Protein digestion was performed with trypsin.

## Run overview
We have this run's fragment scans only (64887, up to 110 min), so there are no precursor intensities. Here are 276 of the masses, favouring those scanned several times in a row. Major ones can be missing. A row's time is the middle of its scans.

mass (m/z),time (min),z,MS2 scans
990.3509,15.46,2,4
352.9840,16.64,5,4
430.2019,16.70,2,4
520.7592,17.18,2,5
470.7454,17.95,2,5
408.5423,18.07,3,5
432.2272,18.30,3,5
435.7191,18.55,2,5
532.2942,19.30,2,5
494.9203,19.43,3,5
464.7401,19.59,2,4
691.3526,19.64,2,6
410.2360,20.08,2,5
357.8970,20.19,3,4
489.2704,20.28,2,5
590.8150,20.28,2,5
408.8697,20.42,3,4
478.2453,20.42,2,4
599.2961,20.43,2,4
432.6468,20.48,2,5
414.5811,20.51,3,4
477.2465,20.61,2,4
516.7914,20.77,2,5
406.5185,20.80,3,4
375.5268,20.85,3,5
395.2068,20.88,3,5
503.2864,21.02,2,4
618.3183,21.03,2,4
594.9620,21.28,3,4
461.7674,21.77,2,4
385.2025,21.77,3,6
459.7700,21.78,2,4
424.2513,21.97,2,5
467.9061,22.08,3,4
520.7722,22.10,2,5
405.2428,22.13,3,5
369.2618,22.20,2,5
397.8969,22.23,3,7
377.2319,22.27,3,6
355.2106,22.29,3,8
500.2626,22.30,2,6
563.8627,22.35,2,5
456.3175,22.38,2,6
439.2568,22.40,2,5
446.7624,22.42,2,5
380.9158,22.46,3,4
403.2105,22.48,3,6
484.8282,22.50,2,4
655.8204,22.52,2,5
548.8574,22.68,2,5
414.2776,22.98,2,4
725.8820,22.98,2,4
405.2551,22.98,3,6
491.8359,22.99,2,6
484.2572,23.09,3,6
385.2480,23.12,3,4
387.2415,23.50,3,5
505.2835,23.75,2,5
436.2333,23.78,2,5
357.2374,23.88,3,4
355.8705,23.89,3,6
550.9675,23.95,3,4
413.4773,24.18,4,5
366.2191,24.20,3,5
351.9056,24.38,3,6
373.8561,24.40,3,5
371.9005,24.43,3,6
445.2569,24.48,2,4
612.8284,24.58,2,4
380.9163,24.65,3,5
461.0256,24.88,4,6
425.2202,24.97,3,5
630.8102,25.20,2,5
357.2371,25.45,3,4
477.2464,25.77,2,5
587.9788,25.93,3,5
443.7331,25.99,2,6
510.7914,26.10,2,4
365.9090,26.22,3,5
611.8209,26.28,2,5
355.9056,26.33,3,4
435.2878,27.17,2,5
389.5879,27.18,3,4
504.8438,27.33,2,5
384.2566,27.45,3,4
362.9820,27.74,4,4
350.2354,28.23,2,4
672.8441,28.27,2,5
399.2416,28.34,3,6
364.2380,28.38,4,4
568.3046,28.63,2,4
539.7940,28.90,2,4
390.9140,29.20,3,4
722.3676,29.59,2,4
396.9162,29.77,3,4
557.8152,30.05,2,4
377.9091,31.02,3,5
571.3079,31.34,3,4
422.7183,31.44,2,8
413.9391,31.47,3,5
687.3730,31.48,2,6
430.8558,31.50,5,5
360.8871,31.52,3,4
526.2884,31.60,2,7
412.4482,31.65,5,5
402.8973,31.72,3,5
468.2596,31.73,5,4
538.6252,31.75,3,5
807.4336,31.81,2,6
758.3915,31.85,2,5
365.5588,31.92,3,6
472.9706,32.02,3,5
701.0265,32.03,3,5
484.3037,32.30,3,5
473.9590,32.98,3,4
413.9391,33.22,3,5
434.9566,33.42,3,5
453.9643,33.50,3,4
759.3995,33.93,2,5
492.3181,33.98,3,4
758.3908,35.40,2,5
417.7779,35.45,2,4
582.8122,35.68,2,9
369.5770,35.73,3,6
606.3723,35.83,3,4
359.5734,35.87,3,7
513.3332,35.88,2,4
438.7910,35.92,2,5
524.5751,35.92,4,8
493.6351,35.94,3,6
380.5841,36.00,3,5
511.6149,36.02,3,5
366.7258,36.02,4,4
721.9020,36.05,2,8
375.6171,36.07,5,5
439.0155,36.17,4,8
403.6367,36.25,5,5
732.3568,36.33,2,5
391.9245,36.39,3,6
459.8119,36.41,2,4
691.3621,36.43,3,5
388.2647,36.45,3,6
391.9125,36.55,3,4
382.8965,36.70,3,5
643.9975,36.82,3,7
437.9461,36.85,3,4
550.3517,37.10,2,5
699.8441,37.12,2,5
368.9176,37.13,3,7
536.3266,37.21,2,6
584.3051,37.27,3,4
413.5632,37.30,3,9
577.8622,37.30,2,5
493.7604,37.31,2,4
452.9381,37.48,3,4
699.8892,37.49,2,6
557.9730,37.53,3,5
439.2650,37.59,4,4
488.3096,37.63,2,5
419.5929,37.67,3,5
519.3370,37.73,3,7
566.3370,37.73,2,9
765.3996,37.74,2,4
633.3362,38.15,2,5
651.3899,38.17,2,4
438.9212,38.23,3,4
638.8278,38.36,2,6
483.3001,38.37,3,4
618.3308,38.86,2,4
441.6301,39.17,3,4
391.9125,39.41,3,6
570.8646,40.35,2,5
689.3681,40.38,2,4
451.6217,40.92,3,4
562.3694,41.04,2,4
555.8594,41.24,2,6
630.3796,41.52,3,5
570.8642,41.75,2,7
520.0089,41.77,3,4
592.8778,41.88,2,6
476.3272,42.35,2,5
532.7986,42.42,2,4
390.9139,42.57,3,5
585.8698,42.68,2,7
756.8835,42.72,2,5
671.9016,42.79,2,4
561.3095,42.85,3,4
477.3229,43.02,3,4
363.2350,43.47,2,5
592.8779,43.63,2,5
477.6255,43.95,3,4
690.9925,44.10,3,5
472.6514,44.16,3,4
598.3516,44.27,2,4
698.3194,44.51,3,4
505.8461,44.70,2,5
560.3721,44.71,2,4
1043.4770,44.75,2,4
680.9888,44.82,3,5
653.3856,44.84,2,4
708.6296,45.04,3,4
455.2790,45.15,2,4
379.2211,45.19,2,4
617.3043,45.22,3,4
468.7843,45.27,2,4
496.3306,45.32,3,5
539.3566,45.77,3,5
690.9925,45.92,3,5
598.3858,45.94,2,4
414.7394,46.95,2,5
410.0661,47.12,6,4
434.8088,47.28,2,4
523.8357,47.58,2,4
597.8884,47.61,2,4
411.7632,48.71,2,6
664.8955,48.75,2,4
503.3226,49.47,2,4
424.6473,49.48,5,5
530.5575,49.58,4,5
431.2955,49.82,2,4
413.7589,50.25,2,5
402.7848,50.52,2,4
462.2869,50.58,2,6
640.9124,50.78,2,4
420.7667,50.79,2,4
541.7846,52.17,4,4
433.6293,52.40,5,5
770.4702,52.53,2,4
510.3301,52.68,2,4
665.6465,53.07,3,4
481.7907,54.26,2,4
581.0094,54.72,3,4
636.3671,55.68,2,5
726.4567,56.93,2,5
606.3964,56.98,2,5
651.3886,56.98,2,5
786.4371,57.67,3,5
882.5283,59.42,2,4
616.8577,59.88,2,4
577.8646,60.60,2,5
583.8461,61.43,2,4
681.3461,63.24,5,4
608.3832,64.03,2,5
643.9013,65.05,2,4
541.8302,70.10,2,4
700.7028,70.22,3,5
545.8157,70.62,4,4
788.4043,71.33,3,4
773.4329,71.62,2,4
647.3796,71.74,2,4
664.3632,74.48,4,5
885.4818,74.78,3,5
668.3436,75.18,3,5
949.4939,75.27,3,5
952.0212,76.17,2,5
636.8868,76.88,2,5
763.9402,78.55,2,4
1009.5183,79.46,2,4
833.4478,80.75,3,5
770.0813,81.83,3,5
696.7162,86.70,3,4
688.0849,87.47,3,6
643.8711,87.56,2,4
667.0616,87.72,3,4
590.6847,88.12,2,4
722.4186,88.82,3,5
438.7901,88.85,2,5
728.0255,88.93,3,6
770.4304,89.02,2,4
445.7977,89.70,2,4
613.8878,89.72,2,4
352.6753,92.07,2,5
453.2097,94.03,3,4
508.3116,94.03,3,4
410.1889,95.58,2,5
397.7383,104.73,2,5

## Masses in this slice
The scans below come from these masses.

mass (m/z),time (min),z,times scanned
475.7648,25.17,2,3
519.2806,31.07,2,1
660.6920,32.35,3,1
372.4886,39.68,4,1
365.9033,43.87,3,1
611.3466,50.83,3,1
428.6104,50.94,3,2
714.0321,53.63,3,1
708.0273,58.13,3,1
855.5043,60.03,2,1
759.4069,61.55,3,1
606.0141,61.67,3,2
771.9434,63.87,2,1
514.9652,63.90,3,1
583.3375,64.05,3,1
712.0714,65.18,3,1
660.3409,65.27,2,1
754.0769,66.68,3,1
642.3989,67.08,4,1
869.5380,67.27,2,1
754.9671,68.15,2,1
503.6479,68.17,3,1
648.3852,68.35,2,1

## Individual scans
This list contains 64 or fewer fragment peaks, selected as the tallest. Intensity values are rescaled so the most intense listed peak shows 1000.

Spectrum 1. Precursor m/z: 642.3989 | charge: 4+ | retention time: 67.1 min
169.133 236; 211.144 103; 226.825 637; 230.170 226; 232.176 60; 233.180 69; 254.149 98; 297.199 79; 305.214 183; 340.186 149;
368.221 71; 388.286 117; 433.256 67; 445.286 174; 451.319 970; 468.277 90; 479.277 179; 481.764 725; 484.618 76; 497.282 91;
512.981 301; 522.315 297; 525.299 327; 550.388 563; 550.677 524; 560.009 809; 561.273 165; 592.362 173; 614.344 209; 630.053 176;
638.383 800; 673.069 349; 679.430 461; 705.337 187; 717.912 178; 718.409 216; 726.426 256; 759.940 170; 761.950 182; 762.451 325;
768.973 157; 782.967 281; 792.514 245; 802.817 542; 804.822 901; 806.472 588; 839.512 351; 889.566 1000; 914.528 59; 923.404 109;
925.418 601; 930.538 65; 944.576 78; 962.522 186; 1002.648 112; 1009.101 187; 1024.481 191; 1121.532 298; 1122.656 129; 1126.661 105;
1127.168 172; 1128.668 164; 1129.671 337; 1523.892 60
Best candidate: (tmtpro)-GRVTEDGK(tmtpro)ILPLEVK(tmtpro) (99%)
What each peak is: 451.319 y1; 550.388 y2; 679.430 y3; 792.514 y4; 889.566 y5; 445.286 y5^2; 1002.648 y6; 962.522 b6; 481.764 b6^2; 726.426 b8^2; 484.618 b8^3; 782.967 b9^2; 522.315 b9^3; 839.512 b10^2; 560.009 b10^3; 592.362 b11^3; 944.576 b12^2; 630.053 b12^3; 1009.101 b13^2; 673.069 b13^3; 717.912 b8-NH3^2; 211.144 internal LP; 340.186 internal PLE; 305.214 cleaved tag; 718.409 b8-NH3^2+i

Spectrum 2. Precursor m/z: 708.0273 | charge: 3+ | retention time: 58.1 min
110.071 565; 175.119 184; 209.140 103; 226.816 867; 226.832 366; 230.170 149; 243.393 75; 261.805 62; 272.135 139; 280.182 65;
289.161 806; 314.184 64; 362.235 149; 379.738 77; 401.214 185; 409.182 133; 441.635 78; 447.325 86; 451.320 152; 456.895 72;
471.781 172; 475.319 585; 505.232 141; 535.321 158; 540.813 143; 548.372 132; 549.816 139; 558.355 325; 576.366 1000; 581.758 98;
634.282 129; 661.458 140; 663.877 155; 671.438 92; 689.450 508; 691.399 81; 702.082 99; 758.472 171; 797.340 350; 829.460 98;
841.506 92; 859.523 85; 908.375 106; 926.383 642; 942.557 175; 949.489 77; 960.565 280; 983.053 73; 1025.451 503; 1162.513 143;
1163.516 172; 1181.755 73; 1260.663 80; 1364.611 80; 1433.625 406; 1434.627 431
Best candidate: (tmtpro)-GITIS(-h2o)TTHVEYETDNR (85%)
What each peak is: 175.119 y1; 289.161 y2; 505.232 y4; 634.282 y5; 797.340 y6; 926.383 y7; 1025.451 y8; 1162.513 y9; 581.758 y9^2; 1364.611 y11; 1433.625 y12; 362.235 b1; 475.319 b2; 576.366 b3; 689.450 b4; 758.472 b5; 859.523 b6; 960.565 b7; 272.135 y2-NH3; 908.375 y7-H2O; 558.355 b3-H2O; 671.438 b4-H2O; 841.506 b6-H2O; 942.557 b7-H2O; 447.325 a2; 548.372 a3; 661.458 a4; 409.182 internal S(-h2o)TTH; 110.071 imm(H); 1163.516 y9+i; 1434.627 y12+i

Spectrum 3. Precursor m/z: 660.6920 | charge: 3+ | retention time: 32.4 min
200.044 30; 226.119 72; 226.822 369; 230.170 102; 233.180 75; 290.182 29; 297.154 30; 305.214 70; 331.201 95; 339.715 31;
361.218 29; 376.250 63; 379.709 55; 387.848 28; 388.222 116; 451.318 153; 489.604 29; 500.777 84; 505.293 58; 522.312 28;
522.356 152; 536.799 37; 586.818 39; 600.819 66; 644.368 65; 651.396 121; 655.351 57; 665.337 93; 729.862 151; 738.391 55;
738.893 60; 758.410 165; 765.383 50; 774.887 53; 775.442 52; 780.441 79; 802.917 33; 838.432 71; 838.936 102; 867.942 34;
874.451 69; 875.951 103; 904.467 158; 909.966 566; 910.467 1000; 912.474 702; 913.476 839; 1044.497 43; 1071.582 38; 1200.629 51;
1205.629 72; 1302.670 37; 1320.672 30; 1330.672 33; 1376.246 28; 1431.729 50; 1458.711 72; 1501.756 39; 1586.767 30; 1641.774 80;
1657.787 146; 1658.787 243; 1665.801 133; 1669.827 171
Best candidate: (tmtpro)-AERNPQAEEEAK(tmtpro) (99%)
What each peak is: 451.318 y1; 522.356 y2; 651.396 y3; 780.441 y4; 1205.629 y8; 738.391 y10^2; 802.917 y11^2; 376.250 b1; 505.293 b2; 331.201 b3^2; 775.442 b4; 388.222 b4^2; 500.777 b6^2; 1071.582 b7; 1200.629 b8; 600.819 b8^2; 665.337 b9^2; 1458.711 b10; 729.862 b10^2; 765.383 b11^2; 644.368 b3-NH3; 758.410 b4-NH3; 379.709 b4-NH3^2; 297.154 internal PQA; 305.214 cleaved tag; 738.893 y10^2+i

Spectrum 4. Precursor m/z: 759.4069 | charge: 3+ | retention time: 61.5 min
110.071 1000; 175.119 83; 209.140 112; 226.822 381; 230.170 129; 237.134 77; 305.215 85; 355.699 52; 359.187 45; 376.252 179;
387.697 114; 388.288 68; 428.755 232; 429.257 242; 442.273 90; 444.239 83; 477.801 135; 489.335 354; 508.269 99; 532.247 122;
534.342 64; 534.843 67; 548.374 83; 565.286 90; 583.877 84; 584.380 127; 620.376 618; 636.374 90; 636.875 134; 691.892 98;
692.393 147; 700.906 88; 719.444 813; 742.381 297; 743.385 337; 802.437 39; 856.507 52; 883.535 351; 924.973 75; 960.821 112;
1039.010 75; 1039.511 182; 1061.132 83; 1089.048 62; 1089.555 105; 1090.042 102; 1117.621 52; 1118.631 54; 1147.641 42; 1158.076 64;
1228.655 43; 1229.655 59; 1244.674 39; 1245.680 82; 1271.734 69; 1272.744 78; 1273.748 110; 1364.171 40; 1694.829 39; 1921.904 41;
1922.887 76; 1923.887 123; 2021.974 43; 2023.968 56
Best candidate: (tmtpro)-HM(ox)QGLQNTYPLATVAVGR (90%)
What each peak is: 175.119 y1; 883.535 y9; 1147.641 y11; 442.273 b1; 359.187 b3^2; 387.697 b4^2; 444.239 b5^2; 508.269 b6^2; 565.286 b7^2; 110.071 imm(H); 305.215 cleaved tag
Likely also present: (tmtpro)-ALMVHVGGDNMSDQPK(tmtpro)PLGGGGER (4+, m/z 758.40): 489.335 b2; 532.247 y6; 620.376 b3; 719.444 b4; 742.381 y8; 856.507 b5; 1271.734 y10

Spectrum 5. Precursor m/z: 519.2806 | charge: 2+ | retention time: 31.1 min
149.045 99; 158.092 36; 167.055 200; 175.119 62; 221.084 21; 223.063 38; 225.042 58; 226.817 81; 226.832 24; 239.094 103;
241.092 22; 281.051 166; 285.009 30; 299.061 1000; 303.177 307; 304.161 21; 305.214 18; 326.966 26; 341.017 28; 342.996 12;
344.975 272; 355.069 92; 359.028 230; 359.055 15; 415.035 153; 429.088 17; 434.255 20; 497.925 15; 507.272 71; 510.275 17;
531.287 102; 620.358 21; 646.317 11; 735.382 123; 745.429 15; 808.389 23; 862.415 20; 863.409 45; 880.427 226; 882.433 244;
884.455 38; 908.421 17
Best candidate: (tmtpro)-SDLDAGR (99%)
What each peak is: 175.119 y1; 303.177 y3; 531.287 y5; 646.317 y6; 507.272 b2; 620.358 b3; 735.382 b4; 158.092 y1-NH3; 510.275 prec-H2O^2; 305.214 cleaved tag

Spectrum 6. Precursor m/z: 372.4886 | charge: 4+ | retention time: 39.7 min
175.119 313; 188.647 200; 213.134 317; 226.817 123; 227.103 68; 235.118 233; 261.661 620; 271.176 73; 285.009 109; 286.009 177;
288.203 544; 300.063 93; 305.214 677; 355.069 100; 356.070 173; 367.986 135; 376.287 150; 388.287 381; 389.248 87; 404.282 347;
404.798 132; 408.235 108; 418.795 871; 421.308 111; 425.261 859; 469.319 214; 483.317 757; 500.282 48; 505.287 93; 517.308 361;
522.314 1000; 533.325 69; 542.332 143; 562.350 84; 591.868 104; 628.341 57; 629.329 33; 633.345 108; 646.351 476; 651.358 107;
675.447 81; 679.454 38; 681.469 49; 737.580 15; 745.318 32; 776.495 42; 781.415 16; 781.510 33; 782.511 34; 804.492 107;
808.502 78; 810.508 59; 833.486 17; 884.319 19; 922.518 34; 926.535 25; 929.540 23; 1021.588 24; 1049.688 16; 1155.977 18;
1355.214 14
Best candidate: (tmtpro)-VK(tmtpro)EPHLR (99%)
What each peak is: 175.119 y1; 288.203 y2; 425.261 y3; 213.134 y3^2; 522.314 y4; 261.661 y4^2; 651.358 y5; 542.332 y6^2; 404.282 b1; 418.795 b2^2; 483.317 b3^2; 271.176 y2-NH3; 408.235 y3-NH3; 505.287 y4-NH3; 633.345 y5-H2O; 533.325 y6-H2O^2; 376.287 a1; 367.986 prec-H2O^4; 227.103 internal EP; 235.118 internal PH; 562.350 internal K(tmtpro)E; 305.214 cleaved tag

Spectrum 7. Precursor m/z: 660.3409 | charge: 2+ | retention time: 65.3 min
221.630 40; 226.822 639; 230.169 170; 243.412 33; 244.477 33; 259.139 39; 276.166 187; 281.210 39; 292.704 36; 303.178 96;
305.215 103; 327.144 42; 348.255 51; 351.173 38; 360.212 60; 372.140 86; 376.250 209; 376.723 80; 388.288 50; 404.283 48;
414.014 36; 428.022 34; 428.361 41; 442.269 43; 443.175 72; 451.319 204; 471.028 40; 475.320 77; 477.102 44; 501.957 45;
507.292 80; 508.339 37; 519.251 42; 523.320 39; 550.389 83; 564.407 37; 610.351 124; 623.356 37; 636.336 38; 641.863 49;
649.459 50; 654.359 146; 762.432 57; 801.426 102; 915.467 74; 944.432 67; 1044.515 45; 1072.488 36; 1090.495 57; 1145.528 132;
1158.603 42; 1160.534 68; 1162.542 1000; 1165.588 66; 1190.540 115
Best candidate: (tmtpro)-AMFFNETR (99%)
What each peak is: 276.166 y2; 519.251 y4; 944.432 y7; 376.250 b1; 507.292 b2; 654.359 b3; 801.426 b4; 915.467 b5; 1044.515 b6; 259.139 y2-NH3; 348.255 a1; 305.215 cleaved tag

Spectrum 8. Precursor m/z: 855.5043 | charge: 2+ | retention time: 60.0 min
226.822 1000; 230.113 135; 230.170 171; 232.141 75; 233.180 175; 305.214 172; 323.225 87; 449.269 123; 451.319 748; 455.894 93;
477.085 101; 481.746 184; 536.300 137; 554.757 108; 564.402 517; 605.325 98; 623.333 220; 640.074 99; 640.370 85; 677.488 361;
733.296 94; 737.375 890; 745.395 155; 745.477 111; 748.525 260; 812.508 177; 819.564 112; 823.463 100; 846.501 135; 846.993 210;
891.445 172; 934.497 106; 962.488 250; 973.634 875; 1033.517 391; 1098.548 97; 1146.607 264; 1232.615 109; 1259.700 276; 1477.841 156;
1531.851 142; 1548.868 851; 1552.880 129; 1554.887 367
Best candidate: (tmtpro)-GSSSNPGAALLK(tmtpro) (99%)
What each peak is: 451.319 y1; 564.402 y2; 677.488 y3; 748.525 y4; 819.564 y5; 973.634 y7; 449.269 b2; 536.300 b3; 623.333 b4; 737.375 b5; 891.445 b7; 962.488 b8; 1033.517 b9; 1146.607 b10; 1259.700 b11; 605.325 b4-H2O; 934.497 a8; 846.501 prec-H2O^2; 846.993 prec-NH3^2; 305.214 cleaved tag

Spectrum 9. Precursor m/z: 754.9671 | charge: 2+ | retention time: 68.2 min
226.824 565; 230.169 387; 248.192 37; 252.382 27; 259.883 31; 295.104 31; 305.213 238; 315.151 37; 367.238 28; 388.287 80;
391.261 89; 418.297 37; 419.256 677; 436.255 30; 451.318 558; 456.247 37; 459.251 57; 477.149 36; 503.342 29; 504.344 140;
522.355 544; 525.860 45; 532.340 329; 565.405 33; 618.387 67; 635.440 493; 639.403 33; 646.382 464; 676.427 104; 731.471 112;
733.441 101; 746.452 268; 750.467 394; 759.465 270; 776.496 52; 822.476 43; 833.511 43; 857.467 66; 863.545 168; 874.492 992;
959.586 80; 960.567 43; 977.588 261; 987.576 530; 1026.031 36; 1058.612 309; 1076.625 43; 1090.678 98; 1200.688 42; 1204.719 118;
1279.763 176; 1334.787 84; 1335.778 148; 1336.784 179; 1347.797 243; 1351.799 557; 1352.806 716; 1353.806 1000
Best candidate: (tmtpro)-NINLDIAK(tmtpro) (99%)
What each peak is: 451.318 y1; 522.355 y2; 635.440 y3; 750.467 y4; 863.545 y5; 977.588 y6; 1090.678 y7; 419.256 b1; 532.340 b2; 646.382 b3; 759.465 b4; 874.492 b5; 987.576 b6; 1058.612 b7; 733.441 y4-NH3; 959.586 y6-H2O; 960.567 y6-NH3; 857.467 b5-NH3; 391.261 a1; 504.344 a2; 618.387 a3; 731.471 a4; 746.452 prec-NH3^2; 456.247 internal INLD; 305.213 cleaved tag

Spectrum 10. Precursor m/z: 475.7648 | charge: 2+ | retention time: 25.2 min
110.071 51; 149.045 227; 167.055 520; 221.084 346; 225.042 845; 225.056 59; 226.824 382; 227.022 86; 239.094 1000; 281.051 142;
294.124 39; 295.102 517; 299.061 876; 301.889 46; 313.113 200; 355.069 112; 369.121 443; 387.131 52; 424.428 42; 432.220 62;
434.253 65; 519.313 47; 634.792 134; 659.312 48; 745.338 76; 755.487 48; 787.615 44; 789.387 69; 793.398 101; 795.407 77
Best candidate: no peptide assigned

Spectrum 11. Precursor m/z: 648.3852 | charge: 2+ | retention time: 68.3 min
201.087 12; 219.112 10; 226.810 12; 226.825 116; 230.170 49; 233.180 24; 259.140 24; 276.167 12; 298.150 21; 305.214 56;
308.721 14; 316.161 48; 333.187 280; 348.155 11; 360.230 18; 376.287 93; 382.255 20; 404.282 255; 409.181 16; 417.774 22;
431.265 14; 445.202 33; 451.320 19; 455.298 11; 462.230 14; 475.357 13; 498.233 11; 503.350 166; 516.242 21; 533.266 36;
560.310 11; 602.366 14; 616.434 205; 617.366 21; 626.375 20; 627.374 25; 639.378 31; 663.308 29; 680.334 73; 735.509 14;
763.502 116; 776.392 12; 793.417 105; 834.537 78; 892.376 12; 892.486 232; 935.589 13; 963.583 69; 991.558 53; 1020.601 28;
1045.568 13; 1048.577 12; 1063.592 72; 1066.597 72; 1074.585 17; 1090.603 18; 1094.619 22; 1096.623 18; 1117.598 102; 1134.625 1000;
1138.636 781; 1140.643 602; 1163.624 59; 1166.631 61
Best candidate: (tmtpro)-VVIFAEGTR (99%)
What each peak is: 276.167 y2; 333.187 y3; 462.230 y4; 533.266 y5; 680.334 y6; 793.417 y7; 892.486 y8; 404.282 b1; 503.350 b2; 616.434 b3; 763.502 b4; 834.537 b5; 963.583 b6; 1020.601 b7; 259.140 y2-NH3; 316.161 y3-NH3; 445.202 y4-NH3; 516.242 y5-NH3; 663.308 y6-NH3; 776.392 y7-NH3; 376.287 a1; 475.357 a2; 735.509 a4; 935.589 a6; 639.378 prec-H2O^2; 348.155 internal FAE; 360.230 internal VIF; 431.265 internal VIFA; 305.214 cleaved tag

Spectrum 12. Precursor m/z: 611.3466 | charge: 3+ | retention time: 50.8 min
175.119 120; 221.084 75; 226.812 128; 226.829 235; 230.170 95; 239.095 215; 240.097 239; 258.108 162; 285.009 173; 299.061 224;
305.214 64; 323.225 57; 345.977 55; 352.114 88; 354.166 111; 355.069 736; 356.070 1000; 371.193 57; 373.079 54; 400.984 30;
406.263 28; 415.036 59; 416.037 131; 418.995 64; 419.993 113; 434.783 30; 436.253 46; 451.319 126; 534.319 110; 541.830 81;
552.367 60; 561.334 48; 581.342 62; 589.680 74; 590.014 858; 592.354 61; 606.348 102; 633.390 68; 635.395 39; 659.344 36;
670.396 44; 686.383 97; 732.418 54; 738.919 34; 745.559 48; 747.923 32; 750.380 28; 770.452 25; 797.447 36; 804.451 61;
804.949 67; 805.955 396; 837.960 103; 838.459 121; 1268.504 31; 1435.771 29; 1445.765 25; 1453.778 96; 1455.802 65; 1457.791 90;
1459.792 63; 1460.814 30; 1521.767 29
Best candidate: (tmtpro)-MK(tmtpro)VDEM(ox)VTVR (90%)
What each peak is: 175.119 y1; 750.380 y6; 436.253 b1; 434.783 b2^2; 541.830 b4^2; 606.348 b5^2; 1457.791 b7; 686.383 y6-CH4SO; 590.014 prec-CH4SO^3; 305.214 cleaved tag

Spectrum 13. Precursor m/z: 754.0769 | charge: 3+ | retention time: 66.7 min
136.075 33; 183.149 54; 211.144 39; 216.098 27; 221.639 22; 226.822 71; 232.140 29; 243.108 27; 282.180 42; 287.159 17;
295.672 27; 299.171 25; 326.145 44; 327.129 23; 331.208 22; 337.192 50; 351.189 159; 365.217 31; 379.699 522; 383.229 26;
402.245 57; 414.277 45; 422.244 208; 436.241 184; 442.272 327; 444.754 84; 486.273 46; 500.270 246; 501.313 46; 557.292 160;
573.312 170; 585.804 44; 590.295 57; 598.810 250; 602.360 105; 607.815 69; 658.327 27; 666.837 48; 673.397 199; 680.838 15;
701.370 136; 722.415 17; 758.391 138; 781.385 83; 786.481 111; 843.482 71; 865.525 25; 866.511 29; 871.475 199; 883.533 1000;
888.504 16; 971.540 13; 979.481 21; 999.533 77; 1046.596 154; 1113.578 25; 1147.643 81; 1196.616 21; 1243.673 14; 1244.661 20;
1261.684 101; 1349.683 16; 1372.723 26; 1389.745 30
Relative to scan 4, the neutral mass is about 15.99 Da lighter. The peaks in common include scan 4's b1, y9 and y11. Moved by the same mass, divided by the ion's charge: scan 4's b3^2 to 351.189, b4^2 to 379.699, b5^2 to 436.241, b6^2 to 500.270, b7^2 to 557.292.
Best candidate: (tmtpro)-HMQGLQNTYPLATVAVGR (99%)
What each peak is: 232.140 y2; 331.208 y3; 402.245 y4; 501.313 y5; 602.360 y6; 673.397 y7; 786.481 y8; 883.533 y9; 1046.596 y10; 1147.643 y11; 1261.684 y12; 1389.745 y13; 442.272 b1; 221.639 b1^2; 573.312 b2; 287.159 b2^2; 701.370 b3; 351.189 b3^2; 758.391 b4; 379.699 b4^2; 871.475 b5; 436.241 b5^2; 999.533 b6; 500.270 b6^2; 1113.578 b7; 557.292 b7^2; 607.815 b8^2; 865.525 y9-H2O; 866.511 y9-NH3; 1243.673 y12-H2O; 1244.661 y12-NH3; 1372.723 y13-NH3; 1196.616 b8-H2O; 598.810 b8-H2O^2; 680.838 b9-NH3^2; 414.277 a1; 843.482 a5; 971.540 a6; 183.149 internal PL-CO; 211.144 internal PL; 216.098 internal NT; 243.108 internal QN; 282.180 internal PLA; 299.171 internal QGL; 383.229 internal PLAT; 136.075 imm(Y)

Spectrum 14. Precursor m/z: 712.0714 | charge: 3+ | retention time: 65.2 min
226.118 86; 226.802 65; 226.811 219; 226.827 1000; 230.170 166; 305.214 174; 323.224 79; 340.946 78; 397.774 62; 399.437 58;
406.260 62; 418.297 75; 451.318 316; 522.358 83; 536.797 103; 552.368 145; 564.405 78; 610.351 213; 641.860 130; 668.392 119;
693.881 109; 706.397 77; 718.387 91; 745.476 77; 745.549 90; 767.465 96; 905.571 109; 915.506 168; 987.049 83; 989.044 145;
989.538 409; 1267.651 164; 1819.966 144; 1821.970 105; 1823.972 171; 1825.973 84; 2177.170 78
Best candidate: (tmtpro)-K(tmtpro)GYFDSEFTK(tmtpro) (99%)
What each peak is: 451.318 y1; 552.368 y2; 915.506 y5; 397.774 b2^2; 610.351 b5^2; 718.387 b7^2; 706.397 prec-NH3^3; 305.214 cleaved tag

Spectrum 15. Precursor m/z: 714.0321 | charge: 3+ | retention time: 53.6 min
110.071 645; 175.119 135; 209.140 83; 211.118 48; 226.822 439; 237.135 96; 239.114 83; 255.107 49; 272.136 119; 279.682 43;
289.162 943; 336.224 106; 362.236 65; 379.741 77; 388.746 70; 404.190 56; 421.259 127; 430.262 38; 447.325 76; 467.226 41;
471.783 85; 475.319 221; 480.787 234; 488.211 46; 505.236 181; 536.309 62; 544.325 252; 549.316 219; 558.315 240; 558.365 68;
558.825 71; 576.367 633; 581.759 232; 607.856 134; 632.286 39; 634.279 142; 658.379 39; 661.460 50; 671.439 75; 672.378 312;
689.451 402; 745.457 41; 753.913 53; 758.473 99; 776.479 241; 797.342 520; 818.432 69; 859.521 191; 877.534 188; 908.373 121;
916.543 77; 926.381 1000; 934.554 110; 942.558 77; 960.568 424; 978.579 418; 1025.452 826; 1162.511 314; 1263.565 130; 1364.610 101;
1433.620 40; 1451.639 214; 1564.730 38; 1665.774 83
Relative to scan 2, the neutral mass is about 18.01 Da heavier. Recurring here: scan 2's y4, y5, y6, y7, y8, y9, y9^2 and y11. Moved by the same mass: scan 2's b5 to 776.479, b6 to 877.534, b7 to 978.579, y12 to 1451.639.
Best candidate: (tmtpro)-GITISTTHVEYETDNR (99%)
What each peak is: 175.119 y1; 289.162 y2; 404.190 y3; 505.236 y4; 634.279 y5; 797.342 y6; 926.381 y7; 1025.452 y8; 1162.511 y9; 581.759 y9^2; 1263.565 y10; 632.286 y10^2; 1364.610 y11; 1451.639 y12; 1564.730 y13; 1665.774 y14; 362.236 b1; 475.319 b2; 576.367 b3; 689.451 b4; 776.479 b5; 877.534 b6; 978.579 b7; 607.856 b9^2; 672.378 b10^2; 753.913 b11^2; 818.432 b12^2; 272.136 y2-NH3; 488.211 y4-NH3; 908.373 y7-H2O; 1433.620 y12-H2O; 671.439 b4-H2O; 758.473 b5-H2O; 859.521 b6-H2O; 960.568 b7-H2O; 549.316 b8-H2O^2; 447.325 a2; 661.460 a4; 209.140 internal HV-CO; 211.118 internal TH-CO; 237.135 internal HV; 239.114 internal TH; 467.226 internal THVE; 110.071 imm(H)

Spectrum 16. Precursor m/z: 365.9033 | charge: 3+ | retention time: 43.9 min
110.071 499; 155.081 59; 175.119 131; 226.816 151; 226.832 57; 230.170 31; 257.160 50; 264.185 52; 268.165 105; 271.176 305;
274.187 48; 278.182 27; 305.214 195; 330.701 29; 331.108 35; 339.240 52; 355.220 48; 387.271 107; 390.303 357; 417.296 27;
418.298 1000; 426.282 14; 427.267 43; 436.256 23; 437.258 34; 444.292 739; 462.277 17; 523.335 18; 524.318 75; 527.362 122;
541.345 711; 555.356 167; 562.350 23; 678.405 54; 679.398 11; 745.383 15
Best candidate: (tmtpro)-LHPGLVR (99%)
What each peak is: 175.119 y1; 274.187 y2; 387.271 y3; 444.292 y4; 541.345 y5; 271.176 y5^2; 678.405 y6; 418.298 b1; 555.356 b2; 278.182 b2^2; 355.220 b4^2; 257.160 y2-NH3; 426.282 y4-H2O; 427.267 y4-NH3; 524.318 y5-NH3; 390.303 a1; 527.362 a2; 155.081 internal PG; 268.165 internal PGL; 110.071 imm(H); 305.214 cleaved tag

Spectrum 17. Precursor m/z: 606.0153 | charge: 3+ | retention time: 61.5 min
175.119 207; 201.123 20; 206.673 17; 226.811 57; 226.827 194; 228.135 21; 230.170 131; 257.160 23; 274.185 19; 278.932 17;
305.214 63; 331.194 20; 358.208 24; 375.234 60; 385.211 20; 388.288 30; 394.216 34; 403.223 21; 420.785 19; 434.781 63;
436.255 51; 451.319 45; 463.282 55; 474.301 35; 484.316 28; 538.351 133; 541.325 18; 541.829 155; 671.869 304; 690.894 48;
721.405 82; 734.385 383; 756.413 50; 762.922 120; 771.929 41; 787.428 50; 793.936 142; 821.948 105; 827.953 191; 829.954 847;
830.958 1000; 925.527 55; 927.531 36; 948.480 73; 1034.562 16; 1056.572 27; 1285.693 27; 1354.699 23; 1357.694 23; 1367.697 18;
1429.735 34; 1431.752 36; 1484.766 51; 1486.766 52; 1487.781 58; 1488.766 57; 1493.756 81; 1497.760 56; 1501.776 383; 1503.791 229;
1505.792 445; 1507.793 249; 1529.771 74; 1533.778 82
Against scan 12, the neutral mass is about 15.99 Da lighter. The peaks in common include scan 12's b1, b2^2, b4^2 and y1. Moved by the same mass: scan 12's y6 to 734.385.
Best candidate: (tmtpro)-MK(tmtpro)VDEMVTVR (99%)
What each peak is: 175.119 y1; 274.185 y2; 375.234 y3; 474.301 y4; 734.385 y6; 948.480 y8; 690.894 y9^2; 436.255 b1; 434.781 b2^2; 484.316 b3^2; 541.829 b4^2; 671.869 b6^2; 721.405 b7^2; 771.929 b8^2; 257.160 y2-NH3; 358.208 y3-NH3; 762.922 b8-H2O^2; 305.214 cleaved tag

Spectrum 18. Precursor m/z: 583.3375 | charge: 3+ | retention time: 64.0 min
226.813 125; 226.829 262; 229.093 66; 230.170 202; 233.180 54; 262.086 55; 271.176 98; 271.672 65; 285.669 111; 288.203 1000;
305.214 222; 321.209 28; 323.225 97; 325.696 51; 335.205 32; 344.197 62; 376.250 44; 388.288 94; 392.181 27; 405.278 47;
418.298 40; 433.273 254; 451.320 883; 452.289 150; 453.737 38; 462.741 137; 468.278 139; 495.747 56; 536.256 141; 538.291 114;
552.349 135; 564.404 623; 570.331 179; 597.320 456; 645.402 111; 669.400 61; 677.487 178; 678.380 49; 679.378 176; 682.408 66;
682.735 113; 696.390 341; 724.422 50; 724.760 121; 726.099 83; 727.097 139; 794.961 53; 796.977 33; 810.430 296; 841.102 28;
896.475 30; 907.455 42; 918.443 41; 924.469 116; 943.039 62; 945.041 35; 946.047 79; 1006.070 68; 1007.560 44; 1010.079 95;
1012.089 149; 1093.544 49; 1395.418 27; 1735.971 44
Best candidate: (tmtpro)-YEVNNM(ox)LLK(tmtpro) (99%)
What each peak is: 451.320 y1; 564.404 y2; 677.487 y3; 468.278 b1; 597.320 b2; 696.390 b3; 810.430 b4; 924.469 b5; 678.380 b3-H2O; 907.455 b5-NH3; 896.475 a5; 305.214 cleaved tag

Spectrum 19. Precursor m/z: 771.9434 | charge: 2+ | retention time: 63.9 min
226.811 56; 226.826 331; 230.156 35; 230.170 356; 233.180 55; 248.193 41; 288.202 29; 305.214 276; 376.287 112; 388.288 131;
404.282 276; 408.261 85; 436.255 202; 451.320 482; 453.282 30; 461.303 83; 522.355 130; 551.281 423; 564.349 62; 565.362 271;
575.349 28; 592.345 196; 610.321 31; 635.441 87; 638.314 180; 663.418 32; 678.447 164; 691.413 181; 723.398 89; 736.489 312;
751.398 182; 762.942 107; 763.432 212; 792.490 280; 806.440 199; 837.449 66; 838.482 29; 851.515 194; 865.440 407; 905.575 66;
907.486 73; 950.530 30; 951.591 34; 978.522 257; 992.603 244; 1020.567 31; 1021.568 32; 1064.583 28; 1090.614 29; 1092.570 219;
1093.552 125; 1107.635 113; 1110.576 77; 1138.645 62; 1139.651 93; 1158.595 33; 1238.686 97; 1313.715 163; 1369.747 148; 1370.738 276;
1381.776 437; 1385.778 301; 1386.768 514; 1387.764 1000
Best candidate: (tmtpro)-MDSLNLNK(tmtpro) (99%)
What each peak is: 451.320 y1; 565.362 y2; 678.447 y3; 792.490 y4; 905.575 y5; 992.603 y6; 1107.635 y7; 436.255 b1; 551.281 b2; 638.314 b3; 751.398 b4; 865.440 b5; 978.522 b6; 1092.570 b7; 1090.614 y7-NH3; 408.261 a1; 610.321 a3; 723.398 a4; 837.449 a5; 950.530 a6; 762.942 prec-H2O^2; 763.432 prec-NH3^2; 305.214 cleaved tag

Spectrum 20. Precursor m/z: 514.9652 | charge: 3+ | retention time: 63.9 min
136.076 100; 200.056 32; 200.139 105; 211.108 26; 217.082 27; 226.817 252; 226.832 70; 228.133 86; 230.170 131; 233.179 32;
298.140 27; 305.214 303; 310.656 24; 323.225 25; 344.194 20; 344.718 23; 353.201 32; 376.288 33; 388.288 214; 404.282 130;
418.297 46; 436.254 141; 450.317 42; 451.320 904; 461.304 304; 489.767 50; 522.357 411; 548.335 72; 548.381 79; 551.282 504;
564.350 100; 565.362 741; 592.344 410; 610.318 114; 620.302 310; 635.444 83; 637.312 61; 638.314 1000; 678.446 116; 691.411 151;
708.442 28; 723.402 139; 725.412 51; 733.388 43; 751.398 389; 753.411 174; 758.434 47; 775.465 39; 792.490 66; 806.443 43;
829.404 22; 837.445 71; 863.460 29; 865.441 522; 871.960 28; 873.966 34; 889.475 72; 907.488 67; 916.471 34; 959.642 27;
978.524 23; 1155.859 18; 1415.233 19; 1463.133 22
Same neutral mass as scan 19, at another charge and at about the same time. The peaks in common include that scan's b3, b4, b5, b6, y1, y2, y3 and y4.
Best candidate: (tmtpro)-MDSLNLNK(tmtpro) (99%)
What each peak is: 451.320 y1; 565.362 y2; 678.446 y3; 792.490 y4; 436.254 b1; 551.282 b2; 638.314 b3; 751.398 b4; 865.441 b5; 978.524 b6; 548.335 y2-NH3; 775.465 y4-NH3; 620.302 b3-H2O; 733.388 b4-H2O; 610.318 a3; 723.402 a4; 837.445 a5; 200.139 internal LN-CO; 228.133 internal LN; 305.214 cleaved tag

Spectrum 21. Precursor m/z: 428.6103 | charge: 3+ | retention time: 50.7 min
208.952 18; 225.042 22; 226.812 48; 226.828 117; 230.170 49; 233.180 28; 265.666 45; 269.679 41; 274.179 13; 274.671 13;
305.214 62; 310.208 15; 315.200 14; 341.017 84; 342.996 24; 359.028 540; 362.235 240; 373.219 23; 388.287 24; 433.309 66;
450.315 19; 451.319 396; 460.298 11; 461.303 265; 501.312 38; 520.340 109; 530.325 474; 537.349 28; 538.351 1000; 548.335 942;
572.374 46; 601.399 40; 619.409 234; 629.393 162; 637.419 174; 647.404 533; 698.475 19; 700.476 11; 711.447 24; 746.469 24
Best candidate: (tmtpro)-GVSVVSK(tmtpro) (99%)
What each peak is: 451.319 y1; 538.351 y2; 269.679 y2^2; 637.419 y3; 362.235 b1; 461.303 b2; 548.335 b3; 647.404 b4; 746.469 b5; 619.409 y3-H2O; 310.208 y3-H2O^2; 530.325 b3-H2O; 629.393 b4-H2O; 433.309 a2; 520.340 a3; 305.214 cleaved tag

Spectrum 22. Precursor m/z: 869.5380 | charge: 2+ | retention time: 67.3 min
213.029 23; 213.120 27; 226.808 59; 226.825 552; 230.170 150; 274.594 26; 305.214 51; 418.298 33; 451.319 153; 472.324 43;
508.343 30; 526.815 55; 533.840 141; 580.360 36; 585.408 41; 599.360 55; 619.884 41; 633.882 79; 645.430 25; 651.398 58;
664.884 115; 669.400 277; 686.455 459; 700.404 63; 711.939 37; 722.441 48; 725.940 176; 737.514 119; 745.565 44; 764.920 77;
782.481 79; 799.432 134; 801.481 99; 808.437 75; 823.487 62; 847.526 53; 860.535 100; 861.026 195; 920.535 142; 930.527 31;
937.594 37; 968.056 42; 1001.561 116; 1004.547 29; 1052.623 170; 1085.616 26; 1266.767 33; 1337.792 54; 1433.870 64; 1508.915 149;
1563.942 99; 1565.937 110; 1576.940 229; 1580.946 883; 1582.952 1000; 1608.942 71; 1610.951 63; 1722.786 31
Best candidate: (tmtpro)-K(tmtpro)AEDTLALLR (99%)
What each peak is: 472.324 y4; 585.408 y5; 686.455 y6; 801.481 y7; 930.527 y8; 1001.561 y9; 737.514 b1; 937.594 b3; 1052.623 b4; 1266.767 b6; 633.882 b6^2; 1337.792 b7; 669.400 b7^2; 725.940 b8^2; 1563.942 b9; 782.481 b9^2; 860.535 prec-H2O^2; 861.026 prec-NH3^2; 305.214 cleaved tag
Likely also present: (tmtpro)-K(tmtpro)ITDMMAESAPTAAEK(tmtpro) (3+, m/z 869.48): 451.319 y1; 580.360 y2; 651.398 y3; 722.441 y4; 823.487 y5; 920.535 y6

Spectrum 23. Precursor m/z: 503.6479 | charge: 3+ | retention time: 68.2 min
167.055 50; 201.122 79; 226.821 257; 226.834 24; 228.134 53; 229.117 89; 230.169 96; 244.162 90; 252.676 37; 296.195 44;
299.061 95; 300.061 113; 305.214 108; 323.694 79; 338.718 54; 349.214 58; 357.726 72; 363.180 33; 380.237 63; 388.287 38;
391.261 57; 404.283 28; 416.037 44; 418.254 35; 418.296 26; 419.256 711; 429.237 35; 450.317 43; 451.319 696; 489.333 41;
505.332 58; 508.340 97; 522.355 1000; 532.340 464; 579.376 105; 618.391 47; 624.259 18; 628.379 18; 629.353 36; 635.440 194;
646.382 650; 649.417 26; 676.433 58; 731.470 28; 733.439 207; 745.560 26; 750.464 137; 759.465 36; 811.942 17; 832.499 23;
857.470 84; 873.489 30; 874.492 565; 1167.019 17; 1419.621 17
The same neutral mass as scan 9, in a different charge state and at about the same time. Shared peaks include scan 9's b2, b3, b4, b5, y1, y2, y3 and y4.
Best candidate: (tmtpro)-NINLDIAK(tmtpro) (99%)
What each peak is: 451.319 y1; 522.355 y2; 635.440 y3; 750.464 y4; 419.256 b1; 532.340 b2; 646.382 b3; 759.465 b4; 874.492 b5; 505.332 y2-NH3; 733.439 y4-NH3; 629.353 b3-NH3; 857.470 b5-NH3; 391.261 a1; 618.391 a3; 731.470 a4; 201.122 internal LD-CO; 228.134 internal IN; 229.117 internal LD; 305.214 cleaved tag

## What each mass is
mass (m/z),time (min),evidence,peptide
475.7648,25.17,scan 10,unknown
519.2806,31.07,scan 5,(tmtpro)-SDLDAGR
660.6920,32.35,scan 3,(tmtpro)-AERNPQAEEEAK(tmtpro)
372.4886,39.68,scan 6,(tmtpro)-VK(tmtpro)EPHLR
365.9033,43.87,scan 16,(tmtpro)-LHPGLVR
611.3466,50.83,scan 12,(tmtpro)-MK(tmtpro)VDEM(ox)VTVR
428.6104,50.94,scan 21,(tmtpro)-GVSVVSK(tmtpro)
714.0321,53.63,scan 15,(tmtpro)-GITISTTHVEYETDNR
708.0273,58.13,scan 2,(tmtpro)-GITIS(-h2o)TTHVEYETDNR
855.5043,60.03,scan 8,(tmtpro)-GSSSNPGAALLK(tmtpro)
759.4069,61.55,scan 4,(tmtpro)-HM(ox)QGLQNTYPLATVAVGR
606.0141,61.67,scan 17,(tmtpro)-MK(tmtpro)VDEMVTVR
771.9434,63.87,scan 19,(tmtpro)-MDSLNLNK(tmtpro)
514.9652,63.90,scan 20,(tmtpro)-MDSLNLNK(tmtpro)
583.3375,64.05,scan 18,(tmtpro)-YEVNNM(ox)LLK(tmtpro)
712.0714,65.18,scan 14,(tmtpro)-K(tmtpro)GYFDSEFTK(tmtpro)
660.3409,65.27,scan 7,(tmtpro)-AMFFNETR
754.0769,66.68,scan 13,(tmtpro)-HMQGLQNTYPLATVAVGR
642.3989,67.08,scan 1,(tmtpro)-GRVTEDGK(tmtpro)ILPLEVK(tmtpro)
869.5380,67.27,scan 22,(tmtpro)-K(tmtpro)AEDTLALLR
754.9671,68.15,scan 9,(tmtpro)-NINLDIAK(tmtpro)
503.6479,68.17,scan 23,(tmtpro)-NINLDIAK(tmtpro)
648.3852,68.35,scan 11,(tmtpro)-VVIFAEGTR